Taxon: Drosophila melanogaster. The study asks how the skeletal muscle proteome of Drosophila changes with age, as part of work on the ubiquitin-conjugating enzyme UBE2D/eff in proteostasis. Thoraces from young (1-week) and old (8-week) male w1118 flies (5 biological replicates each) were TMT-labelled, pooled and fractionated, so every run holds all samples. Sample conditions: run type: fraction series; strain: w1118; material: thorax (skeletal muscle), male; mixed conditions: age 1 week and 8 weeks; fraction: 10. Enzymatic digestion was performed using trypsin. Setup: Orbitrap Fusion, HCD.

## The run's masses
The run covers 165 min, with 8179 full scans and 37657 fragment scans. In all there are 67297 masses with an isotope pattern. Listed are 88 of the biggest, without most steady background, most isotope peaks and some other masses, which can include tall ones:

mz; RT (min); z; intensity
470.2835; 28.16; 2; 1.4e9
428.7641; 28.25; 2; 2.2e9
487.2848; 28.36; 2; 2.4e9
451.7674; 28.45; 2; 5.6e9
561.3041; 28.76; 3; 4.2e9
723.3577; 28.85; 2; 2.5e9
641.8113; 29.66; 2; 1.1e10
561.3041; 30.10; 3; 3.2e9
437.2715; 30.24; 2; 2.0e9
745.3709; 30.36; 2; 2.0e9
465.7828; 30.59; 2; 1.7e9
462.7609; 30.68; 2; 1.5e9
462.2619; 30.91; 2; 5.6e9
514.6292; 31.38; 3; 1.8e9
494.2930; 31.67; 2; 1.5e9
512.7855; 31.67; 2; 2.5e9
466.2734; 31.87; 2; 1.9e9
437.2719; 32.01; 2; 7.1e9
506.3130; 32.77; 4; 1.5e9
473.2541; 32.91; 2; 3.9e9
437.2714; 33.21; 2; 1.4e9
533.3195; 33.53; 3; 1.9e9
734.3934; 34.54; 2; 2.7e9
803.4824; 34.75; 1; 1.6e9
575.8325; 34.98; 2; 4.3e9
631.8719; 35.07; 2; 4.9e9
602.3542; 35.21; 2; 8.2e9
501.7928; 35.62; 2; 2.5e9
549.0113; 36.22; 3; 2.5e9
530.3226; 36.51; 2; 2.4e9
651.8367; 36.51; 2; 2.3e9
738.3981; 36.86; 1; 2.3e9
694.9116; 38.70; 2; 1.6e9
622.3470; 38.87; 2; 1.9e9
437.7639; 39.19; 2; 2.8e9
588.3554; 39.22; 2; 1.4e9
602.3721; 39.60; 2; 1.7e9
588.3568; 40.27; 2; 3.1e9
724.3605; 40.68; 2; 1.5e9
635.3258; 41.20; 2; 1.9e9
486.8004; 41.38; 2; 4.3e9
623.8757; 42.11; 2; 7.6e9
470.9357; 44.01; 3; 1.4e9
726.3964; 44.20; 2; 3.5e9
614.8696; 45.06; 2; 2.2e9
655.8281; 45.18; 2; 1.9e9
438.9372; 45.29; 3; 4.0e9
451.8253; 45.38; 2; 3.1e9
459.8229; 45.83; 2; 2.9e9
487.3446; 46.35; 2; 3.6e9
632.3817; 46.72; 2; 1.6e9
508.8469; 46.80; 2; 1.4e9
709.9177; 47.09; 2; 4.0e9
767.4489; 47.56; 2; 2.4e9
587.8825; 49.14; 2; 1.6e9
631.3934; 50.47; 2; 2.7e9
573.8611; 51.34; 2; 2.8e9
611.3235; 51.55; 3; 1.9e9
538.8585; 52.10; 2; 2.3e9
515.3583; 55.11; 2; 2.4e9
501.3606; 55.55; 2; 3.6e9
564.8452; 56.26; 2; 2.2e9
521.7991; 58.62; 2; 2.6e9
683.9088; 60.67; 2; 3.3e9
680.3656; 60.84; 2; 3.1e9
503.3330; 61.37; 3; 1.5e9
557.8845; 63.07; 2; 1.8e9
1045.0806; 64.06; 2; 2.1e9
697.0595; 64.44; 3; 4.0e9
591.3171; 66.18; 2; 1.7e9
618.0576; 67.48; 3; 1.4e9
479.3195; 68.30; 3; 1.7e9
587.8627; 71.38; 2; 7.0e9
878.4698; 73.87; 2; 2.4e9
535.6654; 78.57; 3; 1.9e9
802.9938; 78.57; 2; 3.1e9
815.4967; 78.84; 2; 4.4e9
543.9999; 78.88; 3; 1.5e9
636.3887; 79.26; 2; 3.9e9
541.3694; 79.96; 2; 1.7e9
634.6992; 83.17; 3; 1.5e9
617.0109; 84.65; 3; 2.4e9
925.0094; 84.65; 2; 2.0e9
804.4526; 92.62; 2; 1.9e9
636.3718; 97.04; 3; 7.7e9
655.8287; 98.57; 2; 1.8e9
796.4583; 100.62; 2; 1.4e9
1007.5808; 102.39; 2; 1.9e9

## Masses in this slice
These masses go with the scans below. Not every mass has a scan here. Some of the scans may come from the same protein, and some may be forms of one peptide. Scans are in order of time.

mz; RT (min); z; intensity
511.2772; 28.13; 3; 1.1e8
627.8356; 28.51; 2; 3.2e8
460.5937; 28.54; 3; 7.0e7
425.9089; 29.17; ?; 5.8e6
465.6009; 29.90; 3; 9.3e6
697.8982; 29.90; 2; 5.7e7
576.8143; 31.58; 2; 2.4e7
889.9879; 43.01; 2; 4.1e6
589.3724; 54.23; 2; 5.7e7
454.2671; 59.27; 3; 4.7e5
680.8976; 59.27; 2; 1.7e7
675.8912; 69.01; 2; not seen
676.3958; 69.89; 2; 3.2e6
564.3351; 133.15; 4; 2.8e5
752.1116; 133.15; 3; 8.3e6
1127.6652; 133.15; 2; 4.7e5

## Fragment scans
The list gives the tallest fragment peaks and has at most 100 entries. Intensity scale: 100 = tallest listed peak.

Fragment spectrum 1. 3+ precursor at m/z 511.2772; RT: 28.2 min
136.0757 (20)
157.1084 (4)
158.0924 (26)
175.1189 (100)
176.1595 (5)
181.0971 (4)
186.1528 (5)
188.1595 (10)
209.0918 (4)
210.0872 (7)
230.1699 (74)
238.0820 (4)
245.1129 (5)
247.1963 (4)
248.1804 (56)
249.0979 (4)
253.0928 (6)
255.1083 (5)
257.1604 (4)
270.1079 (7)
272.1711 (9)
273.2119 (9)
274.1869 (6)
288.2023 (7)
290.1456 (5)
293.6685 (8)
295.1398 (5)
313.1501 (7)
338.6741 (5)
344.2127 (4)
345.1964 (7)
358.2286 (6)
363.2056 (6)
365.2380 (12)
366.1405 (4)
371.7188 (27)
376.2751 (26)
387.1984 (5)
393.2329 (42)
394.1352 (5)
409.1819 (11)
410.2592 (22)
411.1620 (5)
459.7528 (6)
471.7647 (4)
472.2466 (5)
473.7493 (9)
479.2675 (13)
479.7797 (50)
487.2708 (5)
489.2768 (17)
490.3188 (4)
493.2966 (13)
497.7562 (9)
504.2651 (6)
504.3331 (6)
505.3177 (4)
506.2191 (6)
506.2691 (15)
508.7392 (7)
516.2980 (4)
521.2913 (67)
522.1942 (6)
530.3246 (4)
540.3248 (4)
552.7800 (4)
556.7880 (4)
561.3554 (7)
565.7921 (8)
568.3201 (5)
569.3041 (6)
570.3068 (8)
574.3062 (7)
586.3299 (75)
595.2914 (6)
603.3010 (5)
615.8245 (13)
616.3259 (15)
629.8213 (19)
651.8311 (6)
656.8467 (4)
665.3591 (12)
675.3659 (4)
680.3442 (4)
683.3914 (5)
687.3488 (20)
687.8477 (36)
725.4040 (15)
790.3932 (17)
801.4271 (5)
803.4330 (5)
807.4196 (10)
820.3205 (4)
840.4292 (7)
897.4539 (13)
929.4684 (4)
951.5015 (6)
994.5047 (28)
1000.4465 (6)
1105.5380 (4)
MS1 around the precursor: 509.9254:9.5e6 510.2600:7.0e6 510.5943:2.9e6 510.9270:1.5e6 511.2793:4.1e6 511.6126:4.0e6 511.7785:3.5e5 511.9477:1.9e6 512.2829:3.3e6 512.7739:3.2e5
Best candidate: [+229.1629]-YQPGDRPSQVR
Confidence: 99%
Not ruled out: none close
Fragment matches: 136.0757 (immonium Y), 157.1084 (y1-H2O), 158.0924 (y1-NH3), 175.1189 (y1), 230.1699 (tag ion), 257.1604 (y2-NH3), 270.1079 (internal PGD), 274.1869 (y2), 293.6685 (y5^2+), 295.1398 (internal PSQ-H2O), 313.1501 (internal PSQ), 363.2056 (y6-NH3^2+), 365.2380 (a1), 371.7188 (y6^2+), 393.2329 (b1), 472.2466 (y4-NH3), 473.7493 (b6^2+), 489.2768 (y4), 493.2966 (a2), 497.7562 (y9-NH3^2+), 504.2651 (b2-NH3), 506.2691 (y9^2+), 521.2913 (b2), 556.7880 (b8-H2O^2+), 565.7921 (b8^2+), 568.3201 (y5-H2O), 569.3041 (y5-NH3), 586.3299 (y5), 629.8213 (b9^2+), 675.3659 (b4), 725.4040 (y6-NH3), 790.3932 (b5), 840.4292 (y7-NH3), 897.4539 (y8-NH3), 929.4684 (b6-NH3), 994.5047 (y9-NH3)

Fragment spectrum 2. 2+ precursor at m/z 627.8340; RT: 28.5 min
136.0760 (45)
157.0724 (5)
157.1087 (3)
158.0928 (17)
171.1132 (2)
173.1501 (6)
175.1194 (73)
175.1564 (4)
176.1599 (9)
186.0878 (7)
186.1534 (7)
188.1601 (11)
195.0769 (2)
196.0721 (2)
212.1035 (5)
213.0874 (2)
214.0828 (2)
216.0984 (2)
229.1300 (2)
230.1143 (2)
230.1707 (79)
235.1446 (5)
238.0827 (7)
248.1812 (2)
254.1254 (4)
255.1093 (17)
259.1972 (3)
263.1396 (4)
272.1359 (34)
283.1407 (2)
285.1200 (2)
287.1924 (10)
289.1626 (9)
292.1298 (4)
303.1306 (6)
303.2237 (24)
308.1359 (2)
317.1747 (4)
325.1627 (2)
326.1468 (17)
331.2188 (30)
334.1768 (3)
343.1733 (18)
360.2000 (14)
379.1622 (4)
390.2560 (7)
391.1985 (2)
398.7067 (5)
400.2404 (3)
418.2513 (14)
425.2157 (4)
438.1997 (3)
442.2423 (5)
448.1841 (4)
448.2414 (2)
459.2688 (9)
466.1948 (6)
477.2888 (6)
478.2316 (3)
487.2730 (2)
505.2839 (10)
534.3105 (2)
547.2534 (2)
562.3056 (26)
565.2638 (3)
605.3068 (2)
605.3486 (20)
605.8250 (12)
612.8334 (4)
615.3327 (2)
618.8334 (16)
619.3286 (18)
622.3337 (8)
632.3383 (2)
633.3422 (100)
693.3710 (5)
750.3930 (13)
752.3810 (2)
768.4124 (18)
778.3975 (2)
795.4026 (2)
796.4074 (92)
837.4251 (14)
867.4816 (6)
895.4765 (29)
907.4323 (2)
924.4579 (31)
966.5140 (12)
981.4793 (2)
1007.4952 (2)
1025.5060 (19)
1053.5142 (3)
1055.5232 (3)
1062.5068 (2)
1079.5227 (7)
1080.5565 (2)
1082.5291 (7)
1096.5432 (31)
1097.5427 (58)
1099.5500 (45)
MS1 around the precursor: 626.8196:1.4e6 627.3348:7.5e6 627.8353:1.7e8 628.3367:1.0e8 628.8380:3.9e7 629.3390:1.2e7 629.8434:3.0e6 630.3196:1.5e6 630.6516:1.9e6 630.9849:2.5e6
Best candidate: [+229.1629]-TSSGAYVANR
Confidence: 99%
Not ruled out: none close
Fragment matches: 136.0760 (immonium Y), 157.1087 (y1-H2O), 158.0928 (y1-NH3), 171.1132 (internal VA), 175.1194 (y1), 186.0878 (internal AN), 216.0984 (internal SGA), 230.1707 (tag ion), 235.1446 (internal YV-CO), 263.1396 (internal YV), 272.1359 (y2-NH3), 289.1626 (y2), 292.1298 (internal GAY), 303.1306 (internal SSGA), 303.2237 (a1), 331.2188 (b1), 334.1768 (internal AYV), 343.1733 (y3-NH3), 360.2000 (y3), 379.1622 (internal SGAY), 390.2560 (a2), 391.1985 (internal GAYV), 400.2404 (b2-H2O), 418.2513 (b2), 442.2423 (y4-NH3), 459.2688 (y4), 477.2888 (a3), 487.2730 (b3-H2O), 505.2839 (b3), 534.3105 (a4), 562.3056 (b4), 605.3068 (y5-NH3), 605.3486 (a5), 615.3327 (b5-H2O), 618.8334 (p-H2O^2+), 619.3286 (p-NH3^2+), 622.3337 (y5), 633.3422 (b5), 693.3710 (y6), 750.3930 (y7), 768.4124 (a6), 778.3975 (b6-H2O), 796.4074 (b6), 837.4251 (y8), 867.4816 (a7), 895.4765 (b7), 907.4323 (y9-NH3), 924.4579 (y9), 966.5140 (b8), 1080.5565 (b9)

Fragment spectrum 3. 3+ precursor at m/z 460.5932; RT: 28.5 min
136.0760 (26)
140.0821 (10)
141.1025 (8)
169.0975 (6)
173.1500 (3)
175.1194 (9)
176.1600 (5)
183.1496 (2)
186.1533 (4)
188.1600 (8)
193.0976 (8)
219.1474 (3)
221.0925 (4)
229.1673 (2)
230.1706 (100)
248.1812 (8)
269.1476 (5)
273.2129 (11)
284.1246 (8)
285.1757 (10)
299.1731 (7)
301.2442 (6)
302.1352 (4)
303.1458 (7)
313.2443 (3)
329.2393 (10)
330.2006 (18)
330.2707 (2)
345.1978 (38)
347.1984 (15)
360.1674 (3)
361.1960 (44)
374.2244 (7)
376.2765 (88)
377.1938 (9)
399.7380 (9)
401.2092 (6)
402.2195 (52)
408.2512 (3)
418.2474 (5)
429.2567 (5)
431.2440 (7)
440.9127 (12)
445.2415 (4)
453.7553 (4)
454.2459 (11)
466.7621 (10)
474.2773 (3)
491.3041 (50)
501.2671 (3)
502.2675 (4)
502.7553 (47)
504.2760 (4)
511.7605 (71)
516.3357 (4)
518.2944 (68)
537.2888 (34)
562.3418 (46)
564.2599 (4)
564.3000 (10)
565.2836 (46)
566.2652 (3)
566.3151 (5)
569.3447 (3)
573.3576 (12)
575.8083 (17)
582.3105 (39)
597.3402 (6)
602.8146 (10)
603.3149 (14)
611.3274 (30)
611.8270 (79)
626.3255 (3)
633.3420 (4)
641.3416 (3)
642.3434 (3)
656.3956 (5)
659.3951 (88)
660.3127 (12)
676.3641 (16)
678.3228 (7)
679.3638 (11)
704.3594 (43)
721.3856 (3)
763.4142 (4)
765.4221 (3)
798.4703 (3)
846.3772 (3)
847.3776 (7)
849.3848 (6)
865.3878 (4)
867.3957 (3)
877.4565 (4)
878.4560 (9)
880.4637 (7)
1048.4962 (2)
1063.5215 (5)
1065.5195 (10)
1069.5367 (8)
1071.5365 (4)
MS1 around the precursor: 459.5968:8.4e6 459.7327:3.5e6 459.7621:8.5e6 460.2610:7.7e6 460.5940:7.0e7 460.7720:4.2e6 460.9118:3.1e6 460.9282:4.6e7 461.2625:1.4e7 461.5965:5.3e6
Best candidate: [+229.1629]-DGYRPADK[+229.1629]
Confidence: 99%
Not ruled out: none close
Fragment matches: 136.0760 (immonium Y), 141.1025 (internal PA-CO), 169.0975 (internal PA), 193.0976 (internal GY-CO), 221.0925 (internal GY), 230.1706 (tag ion), 284.1246 (internal PAD), 330.2006 (y4^2+), 345.1978 (b1), 361.1960 (b4^2+), 374.2244 (a2), 376.2765 (y1), 377.1938 (internal GYR), 399.7380 (y5-NH3^2+), 401.2092 (b5-NH3^2+), 402.2195 (b2), 408.2512 (y5^2+), 445.2415 (b6^2+), 474.2773 (y2-NH3), 491.3041 (y2), 502.7553 (b7^2+), 518.2944 (y7^2+), 537.2888 (a3), 562.3418 (y3), 565.2836 (b3), 659.3951 (y4), 704.3594 (b4-NH3), 721.3856 (b4), 798.4703 (y5-NH3)

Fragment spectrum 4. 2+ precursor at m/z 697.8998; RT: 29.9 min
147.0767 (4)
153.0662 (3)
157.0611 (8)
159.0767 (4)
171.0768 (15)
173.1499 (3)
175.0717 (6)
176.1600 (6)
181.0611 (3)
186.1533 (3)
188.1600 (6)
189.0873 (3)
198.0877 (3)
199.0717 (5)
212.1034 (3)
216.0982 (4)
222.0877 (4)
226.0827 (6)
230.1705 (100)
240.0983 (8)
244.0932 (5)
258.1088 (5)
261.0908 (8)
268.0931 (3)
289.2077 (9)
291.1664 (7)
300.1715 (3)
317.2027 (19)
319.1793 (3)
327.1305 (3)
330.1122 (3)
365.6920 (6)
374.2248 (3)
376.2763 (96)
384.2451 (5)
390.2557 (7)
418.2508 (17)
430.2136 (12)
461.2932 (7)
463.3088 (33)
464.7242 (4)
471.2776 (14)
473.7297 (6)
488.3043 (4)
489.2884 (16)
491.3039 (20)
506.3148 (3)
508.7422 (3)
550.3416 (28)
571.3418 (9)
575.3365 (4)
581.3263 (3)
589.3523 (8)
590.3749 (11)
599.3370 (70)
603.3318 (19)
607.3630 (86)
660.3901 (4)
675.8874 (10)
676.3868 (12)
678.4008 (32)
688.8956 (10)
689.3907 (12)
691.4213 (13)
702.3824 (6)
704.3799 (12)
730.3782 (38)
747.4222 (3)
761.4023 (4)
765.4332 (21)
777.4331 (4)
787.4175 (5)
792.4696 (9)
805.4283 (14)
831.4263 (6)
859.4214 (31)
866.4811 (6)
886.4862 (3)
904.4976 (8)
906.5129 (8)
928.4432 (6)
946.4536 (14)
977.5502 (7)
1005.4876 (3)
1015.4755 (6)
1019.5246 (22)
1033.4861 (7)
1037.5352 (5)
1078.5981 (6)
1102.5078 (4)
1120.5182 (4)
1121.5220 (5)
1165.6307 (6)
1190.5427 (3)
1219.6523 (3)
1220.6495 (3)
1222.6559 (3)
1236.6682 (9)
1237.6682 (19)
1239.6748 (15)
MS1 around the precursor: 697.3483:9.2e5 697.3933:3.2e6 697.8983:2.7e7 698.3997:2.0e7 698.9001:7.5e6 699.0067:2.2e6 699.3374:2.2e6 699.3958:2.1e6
Best candidate: [+229.1629]-STANTTVDK[+229.1629]
Confidence: 99%
Not ruled out: none close
Fragment matches: 230.1705 (tag ion), 289.2077 (a1), 317.2027 (b1), 376.2763 (y1), 390.2557 (a2), 418.2508 (b2), 461.2932 (a3), 471.2776 (b3-H2O), 489.2884 (b3), 491.3039 (y2), 575.3365 (a4), 590.3749 (y3), 603.3318 (b4), 676.3868 (a5), 688.8956 (p-H2O^2+), 689.3907 (p-NH3^2+), 691.4213 (y4), 704.3799 (b5), 777.4331 (a6), 787.4175 (b6-H2O), 792.4696 (y5), 805.4283 (b6), 886.4862 (b7-H2O), 904.4976 (b7), 906.5129 (y6), 977.5502 (y7), 1019.5246 (b8), 1078.5981 (y8)

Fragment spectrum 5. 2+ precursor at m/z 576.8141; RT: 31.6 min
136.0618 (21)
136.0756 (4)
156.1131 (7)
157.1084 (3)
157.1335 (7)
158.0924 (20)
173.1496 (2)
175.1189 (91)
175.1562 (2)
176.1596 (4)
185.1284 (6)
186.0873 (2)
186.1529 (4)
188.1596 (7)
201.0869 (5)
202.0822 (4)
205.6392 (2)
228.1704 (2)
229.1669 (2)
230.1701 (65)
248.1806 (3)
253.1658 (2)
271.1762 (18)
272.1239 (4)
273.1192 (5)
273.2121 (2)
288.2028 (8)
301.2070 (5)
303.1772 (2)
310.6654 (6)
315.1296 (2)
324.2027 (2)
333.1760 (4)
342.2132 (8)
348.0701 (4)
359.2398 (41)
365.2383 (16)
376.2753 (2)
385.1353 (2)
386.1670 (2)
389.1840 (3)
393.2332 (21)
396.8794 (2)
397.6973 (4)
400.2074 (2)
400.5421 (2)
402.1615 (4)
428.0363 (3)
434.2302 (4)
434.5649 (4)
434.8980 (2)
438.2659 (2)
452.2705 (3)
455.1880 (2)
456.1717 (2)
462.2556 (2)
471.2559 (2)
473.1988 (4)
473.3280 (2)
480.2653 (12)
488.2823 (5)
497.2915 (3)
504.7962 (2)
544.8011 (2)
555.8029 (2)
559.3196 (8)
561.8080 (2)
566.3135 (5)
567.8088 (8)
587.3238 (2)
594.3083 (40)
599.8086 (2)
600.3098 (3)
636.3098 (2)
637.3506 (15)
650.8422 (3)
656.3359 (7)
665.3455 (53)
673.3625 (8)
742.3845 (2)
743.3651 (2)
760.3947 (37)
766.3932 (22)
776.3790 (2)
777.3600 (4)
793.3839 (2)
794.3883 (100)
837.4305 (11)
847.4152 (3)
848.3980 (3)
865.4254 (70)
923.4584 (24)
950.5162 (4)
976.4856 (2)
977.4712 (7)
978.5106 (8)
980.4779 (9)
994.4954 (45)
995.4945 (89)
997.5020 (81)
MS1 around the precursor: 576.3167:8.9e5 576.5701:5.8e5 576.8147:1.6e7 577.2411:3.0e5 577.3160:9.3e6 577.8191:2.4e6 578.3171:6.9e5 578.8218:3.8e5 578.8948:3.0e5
Best candidate: [+229.1629]-YSNAEALR
Confidence: 99%
Not ruled out: none close
Fragment matches: 136.0756 (immonium Y), 157.1084 (y1-H2O), 157.1335 (internal AL-CO), 158.0924 (y1-NH3), 175.1189 (y1), 185.1284 (internal AL), 186.0873 (internal NA), 201.0869 (internal AE), 202.0822 (internal SN), 230.1701 (tag ion), 271.1762 (y2-NH3), 272.1239 (internal AEA), 273.1192 (internal SNA), 288.2028 (y2), 315.1296 (internal NAE), 342.2132 (y3-NH3), 359.2398 (y3), 365.2383 (a1), 386.1670 (internal NAEA), 393.2332 (b1), 402.1615 (internal SNAE), 452.2705 (a2), 462.2556 (b2-H2O), 471.2559 (y4-NH3), 480.2653 (b2), 488.2823 (y4), 559.3196 (y5), 566.3135 (a3), 567.8088 (p-H2O^2+), 594.3083 (b3), 637.3506 (a4), 656.3359 (y6-NH3), 665.3455 (b4), 673.3625 (y6), 742.3845 (y7-H2O), 743.3651 (y7-NH3), 760.3947 (y7), 766.3932 (a5), 776.3790 (b5-H2O), 777.3600 (b5-NH3), 794.3883 (b5), 837.4305 (a6), 847.4152 (b6-H2O), 848.3980 (b6-NH3), 865.4254 (b6), 950.5162 (a7), 978.5106 (b7)

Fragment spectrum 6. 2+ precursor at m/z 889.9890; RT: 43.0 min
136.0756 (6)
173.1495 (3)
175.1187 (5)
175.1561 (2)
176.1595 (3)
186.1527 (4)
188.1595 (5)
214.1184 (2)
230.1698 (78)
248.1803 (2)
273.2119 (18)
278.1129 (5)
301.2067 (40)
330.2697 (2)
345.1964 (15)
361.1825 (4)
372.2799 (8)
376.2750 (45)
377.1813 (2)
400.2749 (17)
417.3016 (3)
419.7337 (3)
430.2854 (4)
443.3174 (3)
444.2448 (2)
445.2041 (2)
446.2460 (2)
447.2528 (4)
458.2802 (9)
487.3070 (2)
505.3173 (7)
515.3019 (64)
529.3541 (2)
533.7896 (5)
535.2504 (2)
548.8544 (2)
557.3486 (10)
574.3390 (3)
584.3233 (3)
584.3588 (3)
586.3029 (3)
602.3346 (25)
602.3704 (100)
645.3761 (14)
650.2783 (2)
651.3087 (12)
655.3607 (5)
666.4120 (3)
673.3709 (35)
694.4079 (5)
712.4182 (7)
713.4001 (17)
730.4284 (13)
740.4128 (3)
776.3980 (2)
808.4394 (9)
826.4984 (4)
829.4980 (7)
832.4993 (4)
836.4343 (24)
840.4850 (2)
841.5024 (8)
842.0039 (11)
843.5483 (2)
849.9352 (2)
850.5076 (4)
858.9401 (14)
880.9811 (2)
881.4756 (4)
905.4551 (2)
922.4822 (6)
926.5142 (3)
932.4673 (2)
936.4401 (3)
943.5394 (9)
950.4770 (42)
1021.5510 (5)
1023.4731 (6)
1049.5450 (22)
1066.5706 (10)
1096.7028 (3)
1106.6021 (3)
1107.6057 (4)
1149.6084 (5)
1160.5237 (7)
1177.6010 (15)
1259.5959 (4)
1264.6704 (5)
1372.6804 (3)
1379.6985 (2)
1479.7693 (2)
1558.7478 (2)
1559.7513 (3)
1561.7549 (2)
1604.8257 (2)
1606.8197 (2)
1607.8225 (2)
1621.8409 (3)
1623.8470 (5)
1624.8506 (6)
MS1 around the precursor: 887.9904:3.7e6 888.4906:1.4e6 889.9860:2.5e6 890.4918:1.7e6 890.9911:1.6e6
Best candidate: [+229.1629]-AVDSAYNVQPEK[+229.1629]
Confidence: 99%
Not ruled out: none close
Fragment matches: 136.0756 (immonium Y), 214.1184 (internal NV), 230.1698 (tag ion), 273.2119 (a1), 278.1129 (internal YN), 301.2067 (b1), 372.2799 (a2), 376.2750 (y1), 377.1813 (internal YNV), 400.2749 (b2), 487.3070 (a3), 505.3173 (y2), 515.3019 (b3), 574.3390 (a4), 584.3233 (b4-H2O), 584.3588 (y3-H2O), 602.3346 (b4), 602.3704 (y3), 645.3761 (a5), 655.3607 (b5-H2O), 673.3709 (b5), 712.4182 (y4-H2O), 713.4001 (y4-NH3), 730.4284 (y4), 808.4394 (a6), 829.4980 (y5), 836.4343 (b6), 880.9811 (p-H2O^2+), 881.4756 (p-NH3^2+), 922.4822 (a7), 926.5142 (y6-NH3), 932.4673 (b7-H2O), 943.5394 (y6), 950.4770 (b7), 1021.5510 (a8), 1049.5450 (b8), 1106.6021 (y7), 1107.6057 (y7 isotope), 1149.6084 (a9), 1177.6010 (b9), 1264.6704 (y9), 1379.6985 (y10)

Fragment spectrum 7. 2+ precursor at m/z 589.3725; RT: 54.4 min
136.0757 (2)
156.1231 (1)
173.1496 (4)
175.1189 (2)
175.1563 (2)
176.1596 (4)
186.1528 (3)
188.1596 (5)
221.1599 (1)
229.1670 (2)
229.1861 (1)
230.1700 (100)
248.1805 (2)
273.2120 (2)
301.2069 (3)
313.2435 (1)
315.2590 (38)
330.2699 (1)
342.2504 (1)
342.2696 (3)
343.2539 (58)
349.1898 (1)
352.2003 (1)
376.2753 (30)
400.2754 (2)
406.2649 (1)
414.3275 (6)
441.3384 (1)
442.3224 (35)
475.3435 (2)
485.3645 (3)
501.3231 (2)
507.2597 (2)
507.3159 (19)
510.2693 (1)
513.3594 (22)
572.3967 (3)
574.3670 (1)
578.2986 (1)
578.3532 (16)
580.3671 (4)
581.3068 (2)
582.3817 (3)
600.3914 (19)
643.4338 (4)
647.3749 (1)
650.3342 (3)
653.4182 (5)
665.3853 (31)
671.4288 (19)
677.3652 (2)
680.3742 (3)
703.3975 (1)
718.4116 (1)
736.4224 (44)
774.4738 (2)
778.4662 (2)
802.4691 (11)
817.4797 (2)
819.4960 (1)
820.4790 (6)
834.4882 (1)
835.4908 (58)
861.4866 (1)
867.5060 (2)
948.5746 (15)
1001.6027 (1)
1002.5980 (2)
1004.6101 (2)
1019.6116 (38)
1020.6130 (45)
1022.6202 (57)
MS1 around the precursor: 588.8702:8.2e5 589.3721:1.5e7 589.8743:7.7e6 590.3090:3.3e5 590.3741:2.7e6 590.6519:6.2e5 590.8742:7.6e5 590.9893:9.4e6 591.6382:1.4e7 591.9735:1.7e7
Best candidate: [+229.1629]-IVASAMK[+229.1629]
Confidence: 99%
Not ruled out: none close
Fragment matches: 230.1700 (tag ion), 315.2590 (a1), 343.2539 (b1), 376.2753 (y1), 414.3275 (a2), 442.3224 (b2), 485.3645 (a3), 507.3159 (y2), 513.3594 (b3), 572.3967 (a4), 578.3532 (y3), 580.3671 (p-H2O^2+), 582.3817 (b4-H2O), 600.3914 (b4), 643.4338 (a5), 647.3749 (y4-H2O), 653.4182 (b5-H2O), 665.3853 (y4), 671.4288 (b5), 718.4116 (y5-H2O), 736.4224 (y5), 774.4738 (a6), 802.4691 (b6), 817.4797 (y6-H2O), 835.4908 (y6)

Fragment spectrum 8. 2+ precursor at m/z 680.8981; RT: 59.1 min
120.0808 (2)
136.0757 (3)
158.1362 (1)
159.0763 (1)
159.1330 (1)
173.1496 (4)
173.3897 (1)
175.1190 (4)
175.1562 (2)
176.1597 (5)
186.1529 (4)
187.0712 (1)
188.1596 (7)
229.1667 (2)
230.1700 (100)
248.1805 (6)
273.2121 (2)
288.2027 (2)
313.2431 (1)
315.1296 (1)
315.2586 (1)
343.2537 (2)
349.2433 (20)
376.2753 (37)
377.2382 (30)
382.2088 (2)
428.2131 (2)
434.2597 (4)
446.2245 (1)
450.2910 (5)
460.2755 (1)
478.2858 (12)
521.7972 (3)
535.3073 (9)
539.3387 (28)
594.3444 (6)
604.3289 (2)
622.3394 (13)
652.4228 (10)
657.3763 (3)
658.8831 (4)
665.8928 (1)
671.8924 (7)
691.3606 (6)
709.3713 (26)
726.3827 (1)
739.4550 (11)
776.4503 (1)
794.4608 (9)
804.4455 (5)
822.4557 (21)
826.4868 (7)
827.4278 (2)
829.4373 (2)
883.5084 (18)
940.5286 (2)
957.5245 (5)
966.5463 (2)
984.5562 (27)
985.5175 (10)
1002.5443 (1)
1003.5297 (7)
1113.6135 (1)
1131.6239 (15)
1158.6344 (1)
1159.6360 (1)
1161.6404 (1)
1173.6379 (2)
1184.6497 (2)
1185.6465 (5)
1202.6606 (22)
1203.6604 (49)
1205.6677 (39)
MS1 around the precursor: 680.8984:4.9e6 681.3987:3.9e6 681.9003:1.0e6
Best candidate: [+229.1629]-FTGSSLYK[+229.1629]
Confidence: 99%
Not ruled out: none close
Fragment matches: 120.0808 (immonium F), 136.0757 (immonium Y), 159.0763 (internal TG), 230.1700 (tag ion), 349.2433 (a1), 376.2753 (y1), 377.2382 (b1), 450.2910 (a2), 460.2755 (b2-H2O), 478.2858 (b2), 535.3073 (b3), 539.3387 (y2), 594.3444 (a4), 604.3289 (b4-H2O), 622.3394 (b4), 652.4228 (y3), 671.8924 (p-H2O^2+), 691.3606 (b5-H2O), 709.3713 (b5), 739.4550 (y4), 794.4608 (a6), 804.4455 (b6-H2O), 822.4557 (b6), 826.4868 (y5), 883.5084 (y6), 957.5245 (a7), 966.5463 (y7-H2O), 984.5562 (y7), 985.5175 (b7)

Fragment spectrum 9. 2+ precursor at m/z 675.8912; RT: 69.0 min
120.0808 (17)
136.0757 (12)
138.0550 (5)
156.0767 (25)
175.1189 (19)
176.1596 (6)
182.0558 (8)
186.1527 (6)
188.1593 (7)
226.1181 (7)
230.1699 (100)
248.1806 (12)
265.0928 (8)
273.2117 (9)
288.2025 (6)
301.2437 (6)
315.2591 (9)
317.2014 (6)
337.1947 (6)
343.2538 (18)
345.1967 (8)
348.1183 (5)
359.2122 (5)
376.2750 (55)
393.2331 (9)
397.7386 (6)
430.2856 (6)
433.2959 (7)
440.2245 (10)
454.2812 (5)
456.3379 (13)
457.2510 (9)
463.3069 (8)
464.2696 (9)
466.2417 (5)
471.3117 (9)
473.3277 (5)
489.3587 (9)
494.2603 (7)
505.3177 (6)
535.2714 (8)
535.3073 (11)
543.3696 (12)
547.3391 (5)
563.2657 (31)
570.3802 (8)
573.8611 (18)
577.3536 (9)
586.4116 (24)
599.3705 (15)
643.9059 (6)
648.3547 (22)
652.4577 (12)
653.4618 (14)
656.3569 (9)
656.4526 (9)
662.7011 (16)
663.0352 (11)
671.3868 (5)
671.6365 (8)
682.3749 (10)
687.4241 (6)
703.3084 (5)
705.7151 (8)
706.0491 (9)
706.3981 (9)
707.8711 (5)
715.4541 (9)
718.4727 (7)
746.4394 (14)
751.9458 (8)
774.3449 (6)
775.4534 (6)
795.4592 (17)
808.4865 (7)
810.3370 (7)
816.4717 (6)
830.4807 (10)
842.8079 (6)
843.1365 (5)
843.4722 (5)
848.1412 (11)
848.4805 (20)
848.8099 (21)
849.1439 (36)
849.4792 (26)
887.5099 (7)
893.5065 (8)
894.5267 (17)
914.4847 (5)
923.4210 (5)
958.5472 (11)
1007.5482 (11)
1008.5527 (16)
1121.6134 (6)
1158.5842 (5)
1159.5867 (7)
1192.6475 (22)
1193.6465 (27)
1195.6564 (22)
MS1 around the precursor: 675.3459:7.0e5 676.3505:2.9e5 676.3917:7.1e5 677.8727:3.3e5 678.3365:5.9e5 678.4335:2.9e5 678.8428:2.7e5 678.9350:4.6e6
Best candidate: [+229.1629]-YAAFIVPQGR
Confidence: 90%
Not ruled out: none close
Fragment matches: 120.0808 (immonium F), 136.0757 (immonium Y), 175.1189 (y1), 230.1699 (tag ion), 393.2331 (b1), 440.2245 (y4-NH3), 457.2510 (y4), 464.2696 (b2), 535.3073 (b3), 682.3749 (b4), 795.4592 (b5), 816.4717 (y7), 887.5099 (y8), 894.5267 (b6), 958.5472 (y9)

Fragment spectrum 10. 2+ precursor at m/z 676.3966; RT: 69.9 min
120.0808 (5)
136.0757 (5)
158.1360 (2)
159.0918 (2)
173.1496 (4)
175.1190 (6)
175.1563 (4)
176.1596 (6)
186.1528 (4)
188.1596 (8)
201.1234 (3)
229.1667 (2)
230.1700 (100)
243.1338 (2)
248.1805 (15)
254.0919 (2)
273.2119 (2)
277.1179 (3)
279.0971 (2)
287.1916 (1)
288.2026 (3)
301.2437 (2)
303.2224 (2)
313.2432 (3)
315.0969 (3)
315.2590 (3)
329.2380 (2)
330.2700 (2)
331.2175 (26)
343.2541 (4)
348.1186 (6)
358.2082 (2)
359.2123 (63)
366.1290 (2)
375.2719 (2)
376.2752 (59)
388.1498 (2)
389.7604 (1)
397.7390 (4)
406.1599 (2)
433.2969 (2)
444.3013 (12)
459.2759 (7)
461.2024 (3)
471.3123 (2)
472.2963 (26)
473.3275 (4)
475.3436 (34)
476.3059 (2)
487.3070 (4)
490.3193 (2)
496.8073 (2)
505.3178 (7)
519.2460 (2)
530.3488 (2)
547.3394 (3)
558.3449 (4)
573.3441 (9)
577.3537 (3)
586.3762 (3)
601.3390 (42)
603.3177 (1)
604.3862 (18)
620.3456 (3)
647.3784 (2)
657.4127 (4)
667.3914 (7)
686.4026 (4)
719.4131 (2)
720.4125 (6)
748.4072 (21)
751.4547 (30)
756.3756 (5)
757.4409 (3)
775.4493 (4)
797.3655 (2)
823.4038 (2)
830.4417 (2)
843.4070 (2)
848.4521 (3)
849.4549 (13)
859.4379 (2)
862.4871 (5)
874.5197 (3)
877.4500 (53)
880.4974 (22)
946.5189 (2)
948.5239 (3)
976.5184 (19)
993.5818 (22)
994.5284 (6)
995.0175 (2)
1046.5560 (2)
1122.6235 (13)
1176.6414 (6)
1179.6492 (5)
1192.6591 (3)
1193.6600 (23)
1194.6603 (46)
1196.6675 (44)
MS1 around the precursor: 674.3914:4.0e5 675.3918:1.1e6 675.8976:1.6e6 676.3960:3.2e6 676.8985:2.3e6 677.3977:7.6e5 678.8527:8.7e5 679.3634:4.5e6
Best candidate: [+229.1629]-EIEFEVK[+229.1629]
Confidence: 95%
Not ruled out: none close
Fragment matches: 120.0808 (immonium F), 230.1700 (tag ion), 243.1338 (internal IE), 277.1179 (internal EF), 331.2175 (a1), 359.2123 (b1), 376.2752 (y1), 388.1498 (internal EFE-H2O), 406.1599 (internal EFE), 444.3013 (a2), 472.2963 (b2), 475.3436 (y2), 519.2460 (internal IEFE), 573.3441 (a3), 586.3762 (y3-H2O), 601.3390 (b3), 604.3862 (y3), 667.3914 (p-H2O^2+), 720.4125 (a4), 748.4072 (b4), 751.4547 (y4), 849.4549 (a5), 859.4379 (b5-H2O), 862.4871 (y5-H2O), 877.4500 (b5), 880.4974 (y5), 948.5239 (a6), 976.5184 (b6), 993.5818 (y6)

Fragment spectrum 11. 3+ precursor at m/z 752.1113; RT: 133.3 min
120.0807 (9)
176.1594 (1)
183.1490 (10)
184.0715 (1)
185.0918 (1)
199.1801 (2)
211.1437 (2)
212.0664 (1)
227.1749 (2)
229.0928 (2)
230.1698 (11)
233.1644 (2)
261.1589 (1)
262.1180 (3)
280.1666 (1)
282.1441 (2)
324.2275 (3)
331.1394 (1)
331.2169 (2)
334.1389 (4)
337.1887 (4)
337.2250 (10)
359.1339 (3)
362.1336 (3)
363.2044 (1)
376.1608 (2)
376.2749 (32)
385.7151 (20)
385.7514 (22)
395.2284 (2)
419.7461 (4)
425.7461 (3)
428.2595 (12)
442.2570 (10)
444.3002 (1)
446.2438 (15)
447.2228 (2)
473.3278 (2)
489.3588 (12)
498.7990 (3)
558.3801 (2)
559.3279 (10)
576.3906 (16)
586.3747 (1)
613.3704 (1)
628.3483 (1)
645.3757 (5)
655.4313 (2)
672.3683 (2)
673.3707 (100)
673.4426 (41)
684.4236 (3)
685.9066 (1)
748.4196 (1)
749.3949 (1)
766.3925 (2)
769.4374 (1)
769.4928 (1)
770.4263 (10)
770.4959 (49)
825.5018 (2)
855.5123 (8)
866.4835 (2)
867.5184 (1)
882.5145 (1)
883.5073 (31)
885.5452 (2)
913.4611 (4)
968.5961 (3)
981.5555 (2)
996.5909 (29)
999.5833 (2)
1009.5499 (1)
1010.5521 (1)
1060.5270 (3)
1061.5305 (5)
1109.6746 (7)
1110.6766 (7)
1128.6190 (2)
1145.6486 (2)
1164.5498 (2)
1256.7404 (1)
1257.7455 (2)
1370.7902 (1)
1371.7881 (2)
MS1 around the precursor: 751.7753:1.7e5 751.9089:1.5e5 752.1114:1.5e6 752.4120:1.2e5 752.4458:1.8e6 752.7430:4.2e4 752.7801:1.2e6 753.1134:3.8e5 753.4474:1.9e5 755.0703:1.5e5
Best candidate: [+229.1629]-TDLNPILIFNNPPSIK[+229.1629]
Confidence: 99%
Not ruled out: none close
Fragment matches: 120.0807 (immonium F), 183.1490 (internal PI-CO), 185.0918 (internal PS), 199.1801 (internal IL-CO), 211.1437 (internal PI), 227.1749 (internal IL), 229.0928 (internal NN), 230.1698 (tag ion), 233.1644 (internal IF-CO), 261.1589 (internal IF), 262.1180 (internal FN), 282.1441 (internal PPS), 324.2275 (internal PIL), 331.2169 (b1), 337.2250 (y4^2+), 376.1608 (internal FNN), 376.2749 (y1), 385.7514 (y5^2+), 395.2284 (internal PPSI), 446.2438 (b2), 489.3588 (y2), 558.3801 (y3-H2O), 559.3279 (b3), 576.3906 (y3), 645.3757 (a4), 655.4313 (y4-H2O), 673.3707 (b4), 673.4426 (y4), 770.4263 (b5), 770.4959 (y5), 855.5123 (a6), 866.4835 (b6-NH3), 867.5184 (y6-NH3), 883.5073 (b6), 968.5961 (a7), 981.5555 (y7-NH3), 996.5909 (b7), 1109.6746 (b8), 1110.6766 (b8 isotope), 1128.6190 (y8-NH3), 1145.6486 (y8), 1256.7404 (b9), 1257.7455 (b9 isotope), 1370.7902 (b10), 1371.7881 (b10 isotope)

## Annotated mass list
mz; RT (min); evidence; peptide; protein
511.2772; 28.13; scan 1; [+229.1629]-YQPGDRPSQVR; Sdb
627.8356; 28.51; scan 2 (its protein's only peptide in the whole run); [+229.1629]-TSSGAYVANR; Prosbeta1 (rests on one peptide)
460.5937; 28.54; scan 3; [+229.1629]-DGYRPADK[+229.1629]; Sdb
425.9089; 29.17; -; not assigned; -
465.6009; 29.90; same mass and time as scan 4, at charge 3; [+229.1629]-STANTTVDK[+229.1629]; Sdb
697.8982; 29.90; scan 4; [+229.1629]-STANTTVDK[+229.1629]; Sdb
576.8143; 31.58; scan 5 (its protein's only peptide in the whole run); [+229.1629]-YSNAEALR; LD24968p (Q9W403) (rests on one peptide)
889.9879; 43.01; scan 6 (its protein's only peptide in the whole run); [+229.1629]-AVDSAYNVQPEK[+229.1629]; shop (rests on one peptide)
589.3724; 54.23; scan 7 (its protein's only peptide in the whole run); [+229.1629]-IVASAMK[+229.1629]; GH25683p (Q9VXG9) (rests on one peptide)
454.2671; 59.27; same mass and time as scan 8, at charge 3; [+229.1629]-FTGSSLYK[+229.1629]; Sdb
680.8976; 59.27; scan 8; [+229.1629]-FTGSSLYK[+229.1629]; Sdb
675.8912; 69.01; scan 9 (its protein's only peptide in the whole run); [+229.1629]-YAAFIVPQGR; CG2614 (rests on one peptide)
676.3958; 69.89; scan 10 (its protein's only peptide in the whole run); [+229.1629]-EIEFEVK[+229.1629]; SD27034p (B5X548) (rests on one peptide)
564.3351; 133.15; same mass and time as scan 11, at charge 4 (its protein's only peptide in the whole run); [+229.1629]-TDLNPILIFNNPPSIK[+229.1629]; oya (rests on one peptide)
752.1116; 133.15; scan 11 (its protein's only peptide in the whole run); [+229.1629]-TDLNPILIFNNPPSIK[+229.1629]; oya (rests on one peptide)
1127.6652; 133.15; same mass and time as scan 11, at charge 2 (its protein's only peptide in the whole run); [+229.1629]-TDLNPILIFNNPPSIK[+229.1629]; oya (rests on one peptide)

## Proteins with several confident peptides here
- Scans 1, 3, 4 and 8: 4 peptides of SAXO downstream of blistered (Sdb, A1Z9M5). These scans cover residues 759-769, 3367-3374, 3494-3502 and 3968-3975 of its 4012 residues.